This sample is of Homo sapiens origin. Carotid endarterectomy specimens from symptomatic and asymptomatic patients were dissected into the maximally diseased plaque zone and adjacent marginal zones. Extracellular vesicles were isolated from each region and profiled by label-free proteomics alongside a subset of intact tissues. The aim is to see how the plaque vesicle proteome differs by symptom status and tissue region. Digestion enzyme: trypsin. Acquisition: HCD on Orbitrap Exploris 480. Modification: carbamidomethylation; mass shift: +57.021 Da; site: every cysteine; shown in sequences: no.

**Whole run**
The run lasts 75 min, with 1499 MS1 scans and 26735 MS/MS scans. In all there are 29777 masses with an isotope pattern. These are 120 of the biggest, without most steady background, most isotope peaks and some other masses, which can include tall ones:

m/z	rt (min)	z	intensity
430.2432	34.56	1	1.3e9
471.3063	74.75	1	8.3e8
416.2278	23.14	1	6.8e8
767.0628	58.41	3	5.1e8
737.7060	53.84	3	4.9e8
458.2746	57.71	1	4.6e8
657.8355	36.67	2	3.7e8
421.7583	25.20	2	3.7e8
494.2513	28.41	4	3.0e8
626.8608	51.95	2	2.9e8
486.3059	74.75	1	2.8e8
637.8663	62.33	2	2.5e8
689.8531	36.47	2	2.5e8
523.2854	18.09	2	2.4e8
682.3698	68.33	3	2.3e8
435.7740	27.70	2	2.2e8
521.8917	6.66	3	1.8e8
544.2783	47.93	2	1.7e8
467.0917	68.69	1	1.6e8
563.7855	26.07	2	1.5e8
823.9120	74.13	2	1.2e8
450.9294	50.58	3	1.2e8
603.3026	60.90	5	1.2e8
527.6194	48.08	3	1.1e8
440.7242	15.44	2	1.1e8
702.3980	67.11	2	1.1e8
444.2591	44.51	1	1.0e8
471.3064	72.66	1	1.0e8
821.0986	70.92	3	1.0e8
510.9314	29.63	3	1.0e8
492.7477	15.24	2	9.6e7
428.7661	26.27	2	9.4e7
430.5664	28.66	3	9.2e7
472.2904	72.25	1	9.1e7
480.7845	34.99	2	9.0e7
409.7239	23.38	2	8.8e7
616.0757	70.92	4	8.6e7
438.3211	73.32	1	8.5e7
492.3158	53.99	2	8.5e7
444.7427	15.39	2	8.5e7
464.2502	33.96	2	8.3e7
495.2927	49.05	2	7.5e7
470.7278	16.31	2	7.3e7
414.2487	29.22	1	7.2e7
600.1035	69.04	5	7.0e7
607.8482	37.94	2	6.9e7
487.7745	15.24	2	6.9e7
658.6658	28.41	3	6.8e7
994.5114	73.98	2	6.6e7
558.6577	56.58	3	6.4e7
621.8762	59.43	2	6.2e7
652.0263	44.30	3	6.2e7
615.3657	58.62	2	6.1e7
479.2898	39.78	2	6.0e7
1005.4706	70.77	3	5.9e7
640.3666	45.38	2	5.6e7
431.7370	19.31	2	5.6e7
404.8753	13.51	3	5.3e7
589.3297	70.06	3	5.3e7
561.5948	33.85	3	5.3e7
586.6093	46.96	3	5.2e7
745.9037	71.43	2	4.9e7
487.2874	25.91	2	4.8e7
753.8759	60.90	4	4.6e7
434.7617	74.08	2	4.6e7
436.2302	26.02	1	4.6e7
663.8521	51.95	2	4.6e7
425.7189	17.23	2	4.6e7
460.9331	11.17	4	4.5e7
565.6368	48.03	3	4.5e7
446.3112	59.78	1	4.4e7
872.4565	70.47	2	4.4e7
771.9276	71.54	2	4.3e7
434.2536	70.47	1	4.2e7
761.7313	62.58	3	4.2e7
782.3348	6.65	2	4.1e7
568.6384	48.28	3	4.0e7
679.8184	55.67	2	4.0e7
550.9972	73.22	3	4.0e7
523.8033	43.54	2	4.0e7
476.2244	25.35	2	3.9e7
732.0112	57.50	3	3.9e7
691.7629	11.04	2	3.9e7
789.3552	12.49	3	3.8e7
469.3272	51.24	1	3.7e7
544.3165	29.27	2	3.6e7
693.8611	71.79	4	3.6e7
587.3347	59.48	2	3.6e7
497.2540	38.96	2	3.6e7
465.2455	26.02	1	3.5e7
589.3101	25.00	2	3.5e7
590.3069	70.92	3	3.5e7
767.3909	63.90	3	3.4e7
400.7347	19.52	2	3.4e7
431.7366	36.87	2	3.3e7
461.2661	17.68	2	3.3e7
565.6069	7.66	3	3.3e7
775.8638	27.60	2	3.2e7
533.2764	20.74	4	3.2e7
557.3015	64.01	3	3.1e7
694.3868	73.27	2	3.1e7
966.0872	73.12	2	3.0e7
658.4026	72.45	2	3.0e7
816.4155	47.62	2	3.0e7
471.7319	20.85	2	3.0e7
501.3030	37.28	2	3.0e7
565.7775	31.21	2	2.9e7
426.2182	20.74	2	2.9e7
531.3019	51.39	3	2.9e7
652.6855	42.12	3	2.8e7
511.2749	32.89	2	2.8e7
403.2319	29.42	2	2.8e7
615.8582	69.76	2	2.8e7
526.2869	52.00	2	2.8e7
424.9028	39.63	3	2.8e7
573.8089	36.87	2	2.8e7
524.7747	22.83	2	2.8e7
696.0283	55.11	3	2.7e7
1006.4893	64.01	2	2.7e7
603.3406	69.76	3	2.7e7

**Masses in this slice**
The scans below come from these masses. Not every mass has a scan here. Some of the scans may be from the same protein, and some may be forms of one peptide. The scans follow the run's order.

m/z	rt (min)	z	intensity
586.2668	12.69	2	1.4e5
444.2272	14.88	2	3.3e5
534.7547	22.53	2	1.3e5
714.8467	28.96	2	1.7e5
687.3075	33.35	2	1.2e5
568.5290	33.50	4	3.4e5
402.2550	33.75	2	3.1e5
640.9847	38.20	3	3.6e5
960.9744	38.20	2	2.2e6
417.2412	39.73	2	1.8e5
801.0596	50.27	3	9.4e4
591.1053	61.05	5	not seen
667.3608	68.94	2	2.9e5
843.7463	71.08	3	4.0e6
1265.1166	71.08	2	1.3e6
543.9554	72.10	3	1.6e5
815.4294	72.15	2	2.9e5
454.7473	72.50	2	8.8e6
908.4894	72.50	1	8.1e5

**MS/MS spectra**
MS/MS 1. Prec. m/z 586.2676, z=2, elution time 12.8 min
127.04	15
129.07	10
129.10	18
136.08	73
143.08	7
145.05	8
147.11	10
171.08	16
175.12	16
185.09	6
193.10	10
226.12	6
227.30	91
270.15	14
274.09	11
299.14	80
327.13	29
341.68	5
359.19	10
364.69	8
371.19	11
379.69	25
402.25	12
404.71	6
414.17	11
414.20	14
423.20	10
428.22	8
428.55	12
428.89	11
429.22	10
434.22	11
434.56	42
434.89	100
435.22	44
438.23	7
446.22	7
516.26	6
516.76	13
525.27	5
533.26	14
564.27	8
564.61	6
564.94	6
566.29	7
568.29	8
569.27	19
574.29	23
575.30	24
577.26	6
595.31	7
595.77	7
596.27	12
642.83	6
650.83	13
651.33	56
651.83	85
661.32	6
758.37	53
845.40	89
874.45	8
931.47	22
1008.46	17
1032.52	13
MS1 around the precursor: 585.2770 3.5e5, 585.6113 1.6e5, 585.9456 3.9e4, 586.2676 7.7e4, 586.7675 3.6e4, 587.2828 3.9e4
Proposed sequence: YYSPQSSPDK, 0.99
Peak identities: y1-18 at 129.10; Y immonium at 136.08; y1 at 147.11; a2 at 299.14; b2 at 327.13; y3 at 359.19; y7^2 at 379.69; b3 at 414.17; y8-18^2 at 414.20; y8^2 at 423.20; y4-18 at 428.22; y4 at 446.22; y5 at 533.26; precursor-18^2 at 577.26; y6 at 661.32; y7 at 758.37; y8 at 845.40; y9 at 1008.46

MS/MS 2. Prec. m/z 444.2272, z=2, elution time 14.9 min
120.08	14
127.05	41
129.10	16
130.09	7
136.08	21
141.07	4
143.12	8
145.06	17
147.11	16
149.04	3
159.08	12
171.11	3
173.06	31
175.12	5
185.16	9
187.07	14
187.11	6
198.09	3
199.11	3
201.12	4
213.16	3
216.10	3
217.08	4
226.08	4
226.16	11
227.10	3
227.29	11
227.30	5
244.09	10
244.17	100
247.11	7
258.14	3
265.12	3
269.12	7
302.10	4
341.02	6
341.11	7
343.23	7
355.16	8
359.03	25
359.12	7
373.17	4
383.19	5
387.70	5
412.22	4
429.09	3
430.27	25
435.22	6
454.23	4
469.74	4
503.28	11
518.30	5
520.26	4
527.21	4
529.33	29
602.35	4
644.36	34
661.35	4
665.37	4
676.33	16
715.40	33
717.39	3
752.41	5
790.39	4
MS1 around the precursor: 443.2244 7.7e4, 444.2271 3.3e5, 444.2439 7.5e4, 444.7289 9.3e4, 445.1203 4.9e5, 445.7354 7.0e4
Proposed sequence: GDADVSVPK, 0.99
Peak identities: y1-18 at 129.10; y1-17 at 130.09; a2 at 145.06; y1 at 147.11; internal DA-28 at 159.08; b2 at 173.06; internal DA at 187.07; internal VS at 187.11; a3 at 216.10; b3-18 at 226.08; y2-18 at 226.16; b3 at 244.09; y2 at 244.17; internal DAD at 302.10; b4-18 at 341.11; y3 at 343.23; b4 at 359.12; internal ADVS at 373.17; y4 at 430.27; precursor-18^2 at 435.22; b6-18 at 527.21; y5 at 529.33; y6 at 644.36; y7 at 715.40

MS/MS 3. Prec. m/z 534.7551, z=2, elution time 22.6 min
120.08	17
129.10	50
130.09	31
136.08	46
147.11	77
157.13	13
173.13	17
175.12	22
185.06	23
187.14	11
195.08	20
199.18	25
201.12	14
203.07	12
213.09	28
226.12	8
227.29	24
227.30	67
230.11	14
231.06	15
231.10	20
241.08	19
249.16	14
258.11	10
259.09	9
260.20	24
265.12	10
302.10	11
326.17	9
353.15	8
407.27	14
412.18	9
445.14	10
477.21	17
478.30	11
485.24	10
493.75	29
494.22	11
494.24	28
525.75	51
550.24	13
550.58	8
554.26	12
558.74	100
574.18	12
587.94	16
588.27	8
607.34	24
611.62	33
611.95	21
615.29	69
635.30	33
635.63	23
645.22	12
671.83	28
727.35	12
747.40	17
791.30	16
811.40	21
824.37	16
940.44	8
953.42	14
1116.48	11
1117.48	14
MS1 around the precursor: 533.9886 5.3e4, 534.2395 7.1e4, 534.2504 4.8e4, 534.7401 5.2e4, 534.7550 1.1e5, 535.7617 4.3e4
Proposed sequence: QEGM[+15.9949]EAFLK, 0.99
Peak identities: F immonium at 120.08; y1-18 at 129.10; y1-17 at 130.09; y1 at 147.11; a2 at 230.11; b2-17 at 241.08; b2 at 258.11; y2 at 260.20; y3 at 407.27; b4-17 at 445.14; y4 at 478.30; precursor-18^2 at 525.75; b5-17 at 574.18; y5 at 607.34; b6-17 at 645.22; y7-64 at 747.40; b7-18 at 791.30; y7 at 811.40; y8 at 940.44

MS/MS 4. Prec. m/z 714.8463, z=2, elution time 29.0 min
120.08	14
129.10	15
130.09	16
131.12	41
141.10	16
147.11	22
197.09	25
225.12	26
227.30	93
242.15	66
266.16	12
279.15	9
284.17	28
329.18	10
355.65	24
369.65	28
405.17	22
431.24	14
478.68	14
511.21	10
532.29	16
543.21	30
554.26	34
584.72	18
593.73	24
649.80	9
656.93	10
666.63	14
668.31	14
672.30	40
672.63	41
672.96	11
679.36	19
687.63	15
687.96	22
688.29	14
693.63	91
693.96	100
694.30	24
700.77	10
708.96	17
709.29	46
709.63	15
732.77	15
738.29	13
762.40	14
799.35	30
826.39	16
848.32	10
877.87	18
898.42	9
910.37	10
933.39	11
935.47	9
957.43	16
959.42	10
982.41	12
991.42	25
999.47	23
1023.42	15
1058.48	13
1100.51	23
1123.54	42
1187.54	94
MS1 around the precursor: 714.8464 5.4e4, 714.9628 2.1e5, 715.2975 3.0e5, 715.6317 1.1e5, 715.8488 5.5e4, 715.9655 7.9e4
Proposed sequence: LQSTTVMNPYM[+15.9949]K, 0.99
Peak identities: y1-18 at 129.10; y1-17 at 130.09; y1 at 147.11; b2-17 at 225.12; b2 at 242.15; b3 at 329.18; y4 at 554.26; y5 at 668.31; y6 at 799.35; y7 at 898.42; y8-64 at 935.47; y8 at 999.47; y9 at 1100.51; y10-64 at 1123.54; y10 at 1187.54

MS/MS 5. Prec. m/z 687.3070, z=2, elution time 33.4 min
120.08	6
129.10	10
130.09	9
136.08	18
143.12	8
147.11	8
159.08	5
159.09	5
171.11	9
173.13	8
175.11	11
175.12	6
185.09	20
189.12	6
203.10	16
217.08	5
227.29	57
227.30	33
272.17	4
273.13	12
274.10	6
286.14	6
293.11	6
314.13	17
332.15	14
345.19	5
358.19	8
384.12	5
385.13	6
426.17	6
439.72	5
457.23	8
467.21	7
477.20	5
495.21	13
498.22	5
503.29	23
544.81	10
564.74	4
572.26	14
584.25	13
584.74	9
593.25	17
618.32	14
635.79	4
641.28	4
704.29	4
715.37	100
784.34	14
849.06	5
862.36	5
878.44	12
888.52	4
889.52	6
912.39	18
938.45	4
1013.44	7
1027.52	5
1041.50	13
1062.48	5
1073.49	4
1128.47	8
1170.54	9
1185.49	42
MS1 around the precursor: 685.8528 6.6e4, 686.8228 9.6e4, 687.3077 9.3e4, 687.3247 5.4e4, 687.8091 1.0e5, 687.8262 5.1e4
Proposed sequence: NWRDPDQTDGLG, 0.99
Peak identities: W immonium at 159.09; y2-18 at 171.11; y2 at 189.12; a2 at 273.13; internal TDG at 274.10; internal DGL at 286.14; b3 at 457.23; b8-18^2 at 498.22; b9^2 at 564.74; b4 at 572.26; b10-18^2 at 584.25; b10-17^2 at 584.74; b10^2 at 593.25; b11-17^2 at 641.28; b6 at 784.34; b7 at 912.39; b8 at 1013.44; y10 at 1073.49; b9 at 1128.47; b10 at 1185.49

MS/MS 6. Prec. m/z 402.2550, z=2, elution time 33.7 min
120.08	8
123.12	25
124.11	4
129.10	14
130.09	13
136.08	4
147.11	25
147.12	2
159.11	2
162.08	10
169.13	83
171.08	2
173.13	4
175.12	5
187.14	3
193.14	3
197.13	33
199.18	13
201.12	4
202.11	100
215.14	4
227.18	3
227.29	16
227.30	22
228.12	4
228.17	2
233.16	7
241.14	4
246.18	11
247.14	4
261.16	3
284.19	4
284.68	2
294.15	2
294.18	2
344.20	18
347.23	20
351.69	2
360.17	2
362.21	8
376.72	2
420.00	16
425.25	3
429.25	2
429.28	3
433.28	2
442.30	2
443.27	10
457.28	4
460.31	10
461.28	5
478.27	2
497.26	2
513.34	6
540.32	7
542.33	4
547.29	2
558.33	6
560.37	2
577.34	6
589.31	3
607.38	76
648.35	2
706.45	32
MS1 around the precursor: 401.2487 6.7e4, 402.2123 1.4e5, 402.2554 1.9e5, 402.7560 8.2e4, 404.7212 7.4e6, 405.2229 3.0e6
Proposed sequence: PVFITVK, 0.99
Peak identities: F immonium at 120.08; y1-18 at 129.10; y1-17 at 130.09; y1 at 147.11; a2 at 169.13; internal TV-28 at 173.13; internal IT-28 at 187.14; b2 at 197.13; internal TV at 201.12; internal IT at 215.14; y2-18 at 228.17; internal FI-28 at 233.16; y2 at 246.18; internal VF at 247.14; internal FI at 261.16; b3 at 344.20; y3 at 347.23; internal FIT at 362.21; a4 at 429.28; y4-18 at 442.30; b4 at 457.28; y4 at 460.31; internal VFIT at 461.28; b5-18 at 540.32; b5 at 558.33; y5 at 607.38; y6 at 706.45

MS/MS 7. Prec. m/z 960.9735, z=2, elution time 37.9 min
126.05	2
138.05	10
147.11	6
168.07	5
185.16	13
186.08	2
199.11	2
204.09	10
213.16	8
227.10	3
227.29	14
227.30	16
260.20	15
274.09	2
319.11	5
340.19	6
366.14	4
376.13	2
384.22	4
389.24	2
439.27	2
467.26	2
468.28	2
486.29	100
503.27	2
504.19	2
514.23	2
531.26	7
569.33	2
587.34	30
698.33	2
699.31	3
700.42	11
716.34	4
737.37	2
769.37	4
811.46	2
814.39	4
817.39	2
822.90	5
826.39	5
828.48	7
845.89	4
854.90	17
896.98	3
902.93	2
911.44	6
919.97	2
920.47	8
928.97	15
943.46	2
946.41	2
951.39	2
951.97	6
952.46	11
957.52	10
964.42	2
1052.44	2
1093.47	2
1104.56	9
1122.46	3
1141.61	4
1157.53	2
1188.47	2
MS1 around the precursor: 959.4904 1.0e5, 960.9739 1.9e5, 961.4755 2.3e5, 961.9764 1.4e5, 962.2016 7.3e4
Proposed sequence: VIGNM[+15.9949]GQTM[+15.9949]EQLTPELK, 0.99
Peak identities: y1 at 147.11; a2 at 185.16; internal TP at 199.11; b2 at 213.16; internal PE at 227.10; y2 at 260.20; internal GNM[+15.9949] at 319.11; internal PEL at 340.19; internal GNM[+15.9949]G at 376.13; b4 at 384.22; y3 at 389.24; b5-64 at 467.26; y4-18 at 468.28; y4 at 486.29; a5 at 503.27; b5-17 at 514.23; b5 at 531.26; y5-18 at 569.33; y5 at 587.34; b7-18 at 698.33; b7-17 at 699.31; y6 at 700.42; b7 at 716.34; y13-64^2 at 737.37; y13^2 at 769.37; y7-17 at 811.46; b8 at 817.39; y15-64^2 at 822.90; y14^2 at 826.39; y7 at 828.48; y15-18^2 at 845.89; y15^2 at 854.90; y16-17^2 at 902.93; y16^2 at 911.44; precursor-64^2 at 928.97; b9-18 at 946.41; precursor-18^2 at 951.97; precursor-17^2 at 952.46; y8 at 957.52; b9 at 964.42; b10 at 1093.47; y9 at 1104.56; y10-64 at 1141.61; b11-64 at 1157.53

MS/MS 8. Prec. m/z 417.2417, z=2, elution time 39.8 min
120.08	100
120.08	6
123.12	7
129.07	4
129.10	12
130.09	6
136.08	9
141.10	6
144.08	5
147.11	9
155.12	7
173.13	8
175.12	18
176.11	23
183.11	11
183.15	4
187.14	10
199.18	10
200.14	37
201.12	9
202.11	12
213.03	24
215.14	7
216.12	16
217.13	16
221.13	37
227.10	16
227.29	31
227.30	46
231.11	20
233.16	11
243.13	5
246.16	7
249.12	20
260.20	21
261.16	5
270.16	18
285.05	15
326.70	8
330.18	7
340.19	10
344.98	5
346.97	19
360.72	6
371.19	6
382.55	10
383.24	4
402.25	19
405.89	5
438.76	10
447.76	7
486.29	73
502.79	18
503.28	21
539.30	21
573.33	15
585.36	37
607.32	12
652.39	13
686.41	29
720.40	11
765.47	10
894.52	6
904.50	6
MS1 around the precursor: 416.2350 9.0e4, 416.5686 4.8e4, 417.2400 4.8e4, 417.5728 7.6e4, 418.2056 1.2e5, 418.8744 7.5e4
Proposed sequence: FTVPEIK, 0.98
Peak identities: F immonium at 120.08; y1-18 at 129.10; y1-17 at 130.09; y1 at 147.11; a2 at 221.13; b2-18 at 231.11; b2 at 249.12; y2 at 260.20; b3-18 at 330.18; internal PEI at 340.19; y4 at 486.29; y5 at 585.36; y6 at 686.41

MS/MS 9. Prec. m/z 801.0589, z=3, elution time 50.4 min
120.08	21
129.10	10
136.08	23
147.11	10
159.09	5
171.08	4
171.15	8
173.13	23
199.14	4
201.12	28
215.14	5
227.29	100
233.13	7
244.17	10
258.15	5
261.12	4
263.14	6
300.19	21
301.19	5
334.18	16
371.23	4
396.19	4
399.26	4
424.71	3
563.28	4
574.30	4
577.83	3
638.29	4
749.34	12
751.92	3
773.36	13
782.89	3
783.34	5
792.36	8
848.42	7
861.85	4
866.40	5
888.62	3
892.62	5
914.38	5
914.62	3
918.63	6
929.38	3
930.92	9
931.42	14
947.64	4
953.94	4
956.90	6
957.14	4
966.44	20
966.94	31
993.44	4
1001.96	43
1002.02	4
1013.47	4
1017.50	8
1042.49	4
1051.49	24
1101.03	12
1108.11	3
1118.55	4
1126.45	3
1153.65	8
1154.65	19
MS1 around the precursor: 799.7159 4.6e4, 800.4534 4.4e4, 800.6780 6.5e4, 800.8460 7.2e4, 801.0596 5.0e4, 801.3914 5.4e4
Proposed sequence: SLVVAAEEGEREQNSLDSWGPK, 0.99
Peak identities: y1-18 at 129.10; y1 at 147.11; W immonium at 159.09; a2 at 173.13; b2 at 201.12; y2 at 244.17; b3 at 300.19; y3 at 301.19; b4 at 399.26; y5 at 574.30; b16-17^2 at 848.42; y15^2 at 866.40; y16^2 at 930.92; y16^2 isotope at 931.42; y17^2 at 966.44; y17^2 isotope at 966.94; y18-17^2 at 993.44; y18^2 at 1001.96; b19-17^2 at 1042.49; y19^2 at 1051.49; y20^2 at 1101.03

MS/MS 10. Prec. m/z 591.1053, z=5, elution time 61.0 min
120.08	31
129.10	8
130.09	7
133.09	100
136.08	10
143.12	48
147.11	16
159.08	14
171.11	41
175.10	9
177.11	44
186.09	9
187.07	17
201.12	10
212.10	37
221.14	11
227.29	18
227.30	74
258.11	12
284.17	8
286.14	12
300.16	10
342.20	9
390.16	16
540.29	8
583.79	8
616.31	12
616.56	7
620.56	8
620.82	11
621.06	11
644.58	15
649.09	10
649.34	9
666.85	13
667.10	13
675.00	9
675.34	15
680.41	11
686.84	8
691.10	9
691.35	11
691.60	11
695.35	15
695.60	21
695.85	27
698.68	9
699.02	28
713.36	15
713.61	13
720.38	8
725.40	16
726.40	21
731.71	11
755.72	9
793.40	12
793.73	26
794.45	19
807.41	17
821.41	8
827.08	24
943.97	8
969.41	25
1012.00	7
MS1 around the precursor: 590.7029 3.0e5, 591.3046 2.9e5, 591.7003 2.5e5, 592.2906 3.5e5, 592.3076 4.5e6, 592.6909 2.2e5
Proposed sequence: VAEAVSSPAGVGVTWLEPDYQVYLNASK picked at isotope +1, 0.50; or none of these, 0.50
Peak identities: y1-18 at 129.10; y1-17 at 130.09; Y immonium at 136.08; a2 at 143.12; y1 at 147.11; b2 at 171.11; b3 at 300.16

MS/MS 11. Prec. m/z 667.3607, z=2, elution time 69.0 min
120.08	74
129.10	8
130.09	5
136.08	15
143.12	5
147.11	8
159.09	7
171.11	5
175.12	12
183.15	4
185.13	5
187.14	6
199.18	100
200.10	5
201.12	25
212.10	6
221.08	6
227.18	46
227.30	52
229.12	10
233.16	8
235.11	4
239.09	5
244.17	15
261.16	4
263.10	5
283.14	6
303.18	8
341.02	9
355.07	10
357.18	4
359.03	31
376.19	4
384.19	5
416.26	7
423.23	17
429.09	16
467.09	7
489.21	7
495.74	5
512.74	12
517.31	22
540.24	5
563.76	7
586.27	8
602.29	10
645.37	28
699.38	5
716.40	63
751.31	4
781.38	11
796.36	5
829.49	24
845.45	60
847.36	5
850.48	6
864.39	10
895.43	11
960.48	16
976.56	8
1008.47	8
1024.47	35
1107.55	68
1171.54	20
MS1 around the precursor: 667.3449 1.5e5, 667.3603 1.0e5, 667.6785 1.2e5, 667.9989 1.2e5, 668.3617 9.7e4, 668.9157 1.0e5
Proposed sequence: LIFDPNNYLPK, 0.99
Peak identities: F immonium at 120.08; y1-18 at 129.10; y1-17 at 130.09; Y immonium at 136.08; y1 at 147.11; a2 at 199.18; internal PN at 212.10; b2 at 227.18; internal IF-28 at 233.16; internal FD-28 at 235.11; y2 at 244.17; internal IF at 261.16; internal FD at 263.10; internal IFD at 376.19; y7^2 at 423.23; internal PNNY at 489.21; internal PNNYL at 602.29; y7 at 845.45; y8 at 960.48; y9 at 1107.55

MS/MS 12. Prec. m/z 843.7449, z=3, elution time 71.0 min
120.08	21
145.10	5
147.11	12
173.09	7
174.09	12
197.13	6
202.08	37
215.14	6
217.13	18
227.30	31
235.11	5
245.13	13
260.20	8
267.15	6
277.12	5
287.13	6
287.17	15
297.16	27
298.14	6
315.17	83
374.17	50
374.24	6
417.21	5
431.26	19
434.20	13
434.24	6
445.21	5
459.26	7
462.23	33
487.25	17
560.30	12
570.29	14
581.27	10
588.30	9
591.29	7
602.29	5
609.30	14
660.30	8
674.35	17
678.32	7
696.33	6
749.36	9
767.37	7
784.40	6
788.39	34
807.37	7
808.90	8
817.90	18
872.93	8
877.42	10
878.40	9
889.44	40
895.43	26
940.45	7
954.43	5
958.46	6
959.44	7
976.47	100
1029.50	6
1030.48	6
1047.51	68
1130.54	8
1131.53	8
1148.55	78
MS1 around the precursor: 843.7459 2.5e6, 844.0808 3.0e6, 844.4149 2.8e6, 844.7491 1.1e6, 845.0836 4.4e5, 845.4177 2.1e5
Proposed sequence: NSLFFSAQPFEITASTNNEGNLK, 0.99
Peak identities: F immonium at 120.08; internal TA-28 at 145.10; y1 at 147.11; internal TA at 173.09; a2 at 174.09; internal IT-18 at 197.13; b2 at 202.08; internal IT at 215.14; internal PF-28 at 217.13; internal FS at 235.11; internal PF at 245.13; y2 at 260.20; internal FE at 277.12; internal SAQ at 287.13; a3 at 287.17; b3-18 at 297.16; b3-17 at 298.14; b3 at 315.17; internal PFE at 374.17; y3 at 374.24; y4 at 431.26; internal FSAQ at 434.20; a4 at 434.24; b4-17 at 445.21; b4 at 462.23; internal PFEI at 487.25; y5 at 560.30; internal PFEIT at 588.30; b5-18 at 591.29; b5 at 609.30; y6 at 674.35; b6-18 at 678.32; b6 at 696.33; b7-18 at 749.36; b7 at 767.37; y7 at 788.39; y15-18^2 at 808.90; y15^2 at 817.90; y16-18^2 at 872.93; b8-18 at 877.42; b8-17 at 878.40; y8 at 889.44; b8 at 895.43; y9-18 at 958.46; y9-17 at 959.44; y9 at 976.47; y10-18 at 1029.50; y10-17 at 1030.48; y10 at 1047.51; y11-18 at 1130.54; y11-17 at 1131.53; y11 at 1148.55

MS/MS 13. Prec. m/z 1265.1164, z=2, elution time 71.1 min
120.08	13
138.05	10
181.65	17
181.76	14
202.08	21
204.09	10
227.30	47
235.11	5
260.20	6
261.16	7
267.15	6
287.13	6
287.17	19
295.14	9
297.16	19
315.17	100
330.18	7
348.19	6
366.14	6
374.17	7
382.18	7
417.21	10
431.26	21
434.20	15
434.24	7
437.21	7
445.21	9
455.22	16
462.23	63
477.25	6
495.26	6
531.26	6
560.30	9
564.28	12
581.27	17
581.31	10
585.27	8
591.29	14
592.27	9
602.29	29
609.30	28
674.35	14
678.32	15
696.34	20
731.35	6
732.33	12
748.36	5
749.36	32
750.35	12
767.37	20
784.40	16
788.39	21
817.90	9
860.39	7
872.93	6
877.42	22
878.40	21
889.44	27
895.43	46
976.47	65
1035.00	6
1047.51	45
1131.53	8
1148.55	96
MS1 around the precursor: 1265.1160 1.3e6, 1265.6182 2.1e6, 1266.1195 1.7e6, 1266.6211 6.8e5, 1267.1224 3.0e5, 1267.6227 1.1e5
The same neutral mass as scan 12, at another charge and at about the same time. Shared peaks include scan 12's y5, y6, y7, y8, y9, y10, y11 and y15^2.
Proposed sequence: NSLFFSAQPFEITASTNNEGNLK, 0.99
Peak identities: F immonium at 120.08; b2 at 202.08; internal FS at 235.11; y2 at 260.20; internal LF at 261.16; internal FF-28 at 267.15; internal SAQ at 287.13; a3 at 287.17; internal FF at 295.14; b3-18 at 297.16; b3 at 315.17; internal SLF-18 at 330.18; internal SLF at 348.19; internal PFE at 374.17; internal FFS at 382.18; y4 at 431.26; internal FSAQ at 434.20; a4 at 434.24; b4-17 at 445.21; b4 at 462.23; internal SLFF at 495.26; y5 at 560.30; a5 at 581.31; b5-18 at 591.29; b5-17 at 592.27; b5 at 609.30; y6 at 674.35; b6-18 at 678.32; b6 at 696.34; b7-18 at 749.36; b7-17 at 750.35; b7 at 767.37; y7 at 788.39; y15^2 at 817.90; y16-18^2 at 872.93; b8-18 at 877.42; b8-17 at 878.40; y8 at 889.44; b8 at 895.43; y9 at 976.47; y10 at 1047.51; y11-17 at 1131.53; y11 at 1148.55

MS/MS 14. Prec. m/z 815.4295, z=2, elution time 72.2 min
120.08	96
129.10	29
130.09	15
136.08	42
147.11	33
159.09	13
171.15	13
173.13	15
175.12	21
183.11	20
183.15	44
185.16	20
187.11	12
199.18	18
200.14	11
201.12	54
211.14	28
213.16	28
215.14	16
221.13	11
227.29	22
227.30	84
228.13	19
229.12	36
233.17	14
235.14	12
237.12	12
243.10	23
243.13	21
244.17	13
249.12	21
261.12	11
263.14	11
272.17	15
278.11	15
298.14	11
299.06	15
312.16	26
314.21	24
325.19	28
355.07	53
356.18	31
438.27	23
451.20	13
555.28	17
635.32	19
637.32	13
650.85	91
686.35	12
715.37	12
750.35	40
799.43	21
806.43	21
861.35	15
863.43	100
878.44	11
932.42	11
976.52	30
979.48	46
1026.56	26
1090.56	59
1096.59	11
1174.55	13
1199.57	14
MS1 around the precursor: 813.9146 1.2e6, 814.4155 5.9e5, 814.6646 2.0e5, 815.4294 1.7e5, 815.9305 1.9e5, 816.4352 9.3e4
Proposed sequence: LSEPINIIDALEM[+15.9949]R, 0.99
Peak identities: a2 at 173.13; y1 at 175.12; b2-18 at 183.11; b2 at 201.12; b3-18 at 312.16; internal PIN at 325.19; internal PINI at 438.27; y3 at 451.20; y5 at 635.32; b6-17 at 637.32; y11^2 at 650.85; y6-64 at 686.35; y12^2 at 715.37; y6 at 750.35; y7-64 at 799.43; precursor-18^2 at 806.43; y7 at 863.43; y8 at 976.52; y9-64 at 1026.56; y9 at 1090.56

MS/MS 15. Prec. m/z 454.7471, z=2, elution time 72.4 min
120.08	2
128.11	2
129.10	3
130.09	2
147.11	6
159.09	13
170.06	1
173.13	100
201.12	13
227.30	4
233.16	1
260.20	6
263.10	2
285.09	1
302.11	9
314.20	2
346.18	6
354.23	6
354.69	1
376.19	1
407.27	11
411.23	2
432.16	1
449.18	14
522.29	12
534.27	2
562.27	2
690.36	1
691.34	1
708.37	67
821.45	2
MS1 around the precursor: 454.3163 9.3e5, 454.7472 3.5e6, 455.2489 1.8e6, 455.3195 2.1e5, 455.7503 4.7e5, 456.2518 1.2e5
Proposed sequence: SLWDFLK, 0.99
Peak identities: F immonium at 120.08; y1-18 at 129.10; y1-17 at 130.09; y1 at 147.11; W immonium at 159.09; a2 at 173.13; b2 at 201.12; y2 at 260.20; internal DF at 263.10; internal WD at 302.11; y5-17^2 at 346.18; y5^2 at 354.69; internal DFL at 376.19; y3 at 407.27; y6^2 at 411.23; internal WDF at 449.18; y4 at 522.29; internal LWDF at 562.27; y5-18 at 690.36; y5-17 at 691.34; y5 at 708.37; y6 at 821.45

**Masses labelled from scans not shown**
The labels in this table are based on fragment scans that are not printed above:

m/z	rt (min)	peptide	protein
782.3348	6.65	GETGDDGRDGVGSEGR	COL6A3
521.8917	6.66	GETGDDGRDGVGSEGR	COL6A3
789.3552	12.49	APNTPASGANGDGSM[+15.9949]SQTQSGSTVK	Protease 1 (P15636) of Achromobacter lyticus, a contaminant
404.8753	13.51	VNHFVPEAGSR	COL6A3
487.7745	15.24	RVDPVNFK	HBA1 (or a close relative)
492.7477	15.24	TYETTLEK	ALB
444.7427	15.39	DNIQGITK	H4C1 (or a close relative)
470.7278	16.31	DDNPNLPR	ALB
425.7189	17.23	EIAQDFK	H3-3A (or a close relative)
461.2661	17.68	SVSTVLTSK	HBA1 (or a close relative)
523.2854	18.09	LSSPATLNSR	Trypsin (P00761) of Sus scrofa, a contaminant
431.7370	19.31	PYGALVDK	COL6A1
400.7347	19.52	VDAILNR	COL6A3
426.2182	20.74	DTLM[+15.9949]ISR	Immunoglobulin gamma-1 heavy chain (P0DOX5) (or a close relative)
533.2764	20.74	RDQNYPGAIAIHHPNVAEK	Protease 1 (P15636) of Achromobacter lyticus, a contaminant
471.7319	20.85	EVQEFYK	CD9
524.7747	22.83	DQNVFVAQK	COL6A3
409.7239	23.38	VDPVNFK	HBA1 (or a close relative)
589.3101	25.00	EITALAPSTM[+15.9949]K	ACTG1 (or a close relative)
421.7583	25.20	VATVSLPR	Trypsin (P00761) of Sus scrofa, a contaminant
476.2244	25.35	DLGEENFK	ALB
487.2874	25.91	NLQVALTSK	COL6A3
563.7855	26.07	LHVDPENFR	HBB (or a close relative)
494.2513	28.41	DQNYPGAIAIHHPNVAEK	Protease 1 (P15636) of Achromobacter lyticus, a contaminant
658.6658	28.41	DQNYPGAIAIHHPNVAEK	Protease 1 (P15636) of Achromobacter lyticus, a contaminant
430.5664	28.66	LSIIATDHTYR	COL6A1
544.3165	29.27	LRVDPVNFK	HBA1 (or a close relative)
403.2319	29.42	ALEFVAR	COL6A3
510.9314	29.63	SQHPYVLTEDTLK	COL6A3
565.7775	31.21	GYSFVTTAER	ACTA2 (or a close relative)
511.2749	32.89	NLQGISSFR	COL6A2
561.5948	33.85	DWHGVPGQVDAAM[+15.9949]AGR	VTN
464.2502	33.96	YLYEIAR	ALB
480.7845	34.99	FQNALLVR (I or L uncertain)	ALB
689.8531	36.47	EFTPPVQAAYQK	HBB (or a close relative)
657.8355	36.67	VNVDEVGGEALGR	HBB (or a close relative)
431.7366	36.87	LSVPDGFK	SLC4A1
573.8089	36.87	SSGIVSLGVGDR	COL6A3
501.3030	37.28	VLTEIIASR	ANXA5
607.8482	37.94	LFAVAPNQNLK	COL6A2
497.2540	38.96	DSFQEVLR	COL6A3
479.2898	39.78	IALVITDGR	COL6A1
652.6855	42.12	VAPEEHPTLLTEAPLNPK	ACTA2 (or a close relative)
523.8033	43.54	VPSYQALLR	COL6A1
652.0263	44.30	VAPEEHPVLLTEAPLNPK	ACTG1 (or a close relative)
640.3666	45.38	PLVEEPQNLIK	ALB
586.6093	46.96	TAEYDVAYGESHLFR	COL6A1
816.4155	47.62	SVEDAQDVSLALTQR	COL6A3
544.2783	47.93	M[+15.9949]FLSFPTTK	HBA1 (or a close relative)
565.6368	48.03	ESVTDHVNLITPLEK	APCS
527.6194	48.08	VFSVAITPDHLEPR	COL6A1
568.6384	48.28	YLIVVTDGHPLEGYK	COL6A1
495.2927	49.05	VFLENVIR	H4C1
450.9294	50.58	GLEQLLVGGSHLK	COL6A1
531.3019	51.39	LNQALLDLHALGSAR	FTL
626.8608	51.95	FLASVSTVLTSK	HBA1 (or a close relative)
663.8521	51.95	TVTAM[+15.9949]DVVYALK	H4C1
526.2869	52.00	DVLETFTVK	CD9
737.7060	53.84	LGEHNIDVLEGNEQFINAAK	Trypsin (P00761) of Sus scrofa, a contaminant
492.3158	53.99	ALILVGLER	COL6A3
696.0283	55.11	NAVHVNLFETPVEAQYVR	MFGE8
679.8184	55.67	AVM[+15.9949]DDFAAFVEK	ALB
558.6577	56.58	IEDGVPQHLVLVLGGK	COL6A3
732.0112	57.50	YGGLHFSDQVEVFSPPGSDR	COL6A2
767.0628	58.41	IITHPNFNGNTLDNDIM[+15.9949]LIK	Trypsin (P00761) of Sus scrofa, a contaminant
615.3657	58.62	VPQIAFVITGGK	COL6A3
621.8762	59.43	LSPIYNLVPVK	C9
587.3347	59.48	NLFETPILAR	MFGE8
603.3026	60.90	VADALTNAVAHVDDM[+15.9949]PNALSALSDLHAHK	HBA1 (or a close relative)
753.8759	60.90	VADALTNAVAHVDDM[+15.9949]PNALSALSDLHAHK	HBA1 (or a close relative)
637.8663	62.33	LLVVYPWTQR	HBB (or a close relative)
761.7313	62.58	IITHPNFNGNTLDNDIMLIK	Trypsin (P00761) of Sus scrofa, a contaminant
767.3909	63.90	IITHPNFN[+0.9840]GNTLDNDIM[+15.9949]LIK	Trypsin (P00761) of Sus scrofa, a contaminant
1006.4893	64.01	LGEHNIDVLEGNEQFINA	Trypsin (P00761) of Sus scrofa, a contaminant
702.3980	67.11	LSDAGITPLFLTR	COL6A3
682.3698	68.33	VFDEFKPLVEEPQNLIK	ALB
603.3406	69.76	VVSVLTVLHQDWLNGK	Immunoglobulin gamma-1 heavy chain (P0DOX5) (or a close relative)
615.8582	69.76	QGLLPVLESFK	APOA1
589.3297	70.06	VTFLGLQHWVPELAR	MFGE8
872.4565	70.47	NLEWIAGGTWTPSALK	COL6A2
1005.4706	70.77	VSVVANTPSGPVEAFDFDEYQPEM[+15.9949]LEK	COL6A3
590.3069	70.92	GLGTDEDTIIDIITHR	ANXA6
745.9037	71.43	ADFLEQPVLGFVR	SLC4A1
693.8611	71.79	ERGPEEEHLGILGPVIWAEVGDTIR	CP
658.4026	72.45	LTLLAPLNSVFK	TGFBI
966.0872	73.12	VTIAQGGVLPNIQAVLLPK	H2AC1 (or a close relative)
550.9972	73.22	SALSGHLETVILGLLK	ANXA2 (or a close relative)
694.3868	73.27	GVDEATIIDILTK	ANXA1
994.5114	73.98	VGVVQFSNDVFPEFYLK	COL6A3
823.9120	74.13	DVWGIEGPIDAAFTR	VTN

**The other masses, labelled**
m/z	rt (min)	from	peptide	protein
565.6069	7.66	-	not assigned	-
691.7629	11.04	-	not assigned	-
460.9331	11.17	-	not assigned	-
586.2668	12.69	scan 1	YYSPQSSPDK	APOB
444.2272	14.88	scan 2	GDADVSVPK	AHNAK
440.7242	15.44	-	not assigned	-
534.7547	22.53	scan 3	QEGM[+15.9949]EAFLK	CPM
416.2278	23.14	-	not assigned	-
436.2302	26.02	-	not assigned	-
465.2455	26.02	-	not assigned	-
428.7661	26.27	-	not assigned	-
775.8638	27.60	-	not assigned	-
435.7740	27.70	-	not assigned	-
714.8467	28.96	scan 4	LQSTTVMNPYM[+15.9949]K	APOB
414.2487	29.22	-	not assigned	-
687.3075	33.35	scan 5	NWRDPDQTDGLG	GSN
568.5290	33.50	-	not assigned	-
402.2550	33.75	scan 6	PVFITVK	PTGFRN
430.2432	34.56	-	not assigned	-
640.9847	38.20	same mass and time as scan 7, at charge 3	VIGNM[+15.9949]GQTM[+15.9949]EQLTPELK	APOB
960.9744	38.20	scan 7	VIGNM[+15.9949]GQTM[+15.9949]EQLTPELK	APOB
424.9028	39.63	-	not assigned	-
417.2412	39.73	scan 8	FTVPEIK	APOB
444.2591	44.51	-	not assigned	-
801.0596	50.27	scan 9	SLVVAAEEGEREQNSLDSWGPK	ITGA2B
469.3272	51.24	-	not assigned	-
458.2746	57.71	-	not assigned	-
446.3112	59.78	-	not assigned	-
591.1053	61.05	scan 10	VAEAVSSPAGVGVTWLEPDYQVYLNASK picked at isotope +1 (uncertain)	PTGFRN, if the peptide is right
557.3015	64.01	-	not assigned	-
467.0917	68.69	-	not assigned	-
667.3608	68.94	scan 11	LIFDPNNYLPK	APOB
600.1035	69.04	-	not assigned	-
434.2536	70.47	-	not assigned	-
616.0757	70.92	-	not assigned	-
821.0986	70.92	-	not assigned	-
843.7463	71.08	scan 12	NSLFFSAQPFEITASTNNEGNLK	APOB
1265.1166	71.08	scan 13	NSLFFSAQPFEITASTNNEGNLK	APOB
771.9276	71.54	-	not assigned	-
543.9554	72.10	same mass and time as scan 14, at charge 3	LSEPINIIDALEM[+15.9949]R	APOB
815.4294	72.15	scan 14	LSEPINIIDALEM[+15.9949]R	APOB
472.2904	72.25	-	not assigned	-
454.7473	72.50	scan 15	SLWDFLK	APOB
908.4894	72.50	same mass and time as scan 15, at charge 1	SLWDFLK	APOB
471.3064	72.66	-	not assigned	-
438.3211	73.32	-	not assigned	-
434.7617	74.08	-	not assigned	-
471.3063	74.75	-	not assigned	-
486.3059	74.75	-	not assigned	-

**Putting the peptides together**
- Scans 1, 4, 7, 8, 11, 12, 13, 14 and 15: 8 peptides of Apolipoprotein B-100 (APOB, P04114). These scans cover residues 491-507, 659-669, 2030-2043, 2585-2591, 3035-3057, 3683-3689, 4025-4034 and 4542-4553 of its 4563 residues.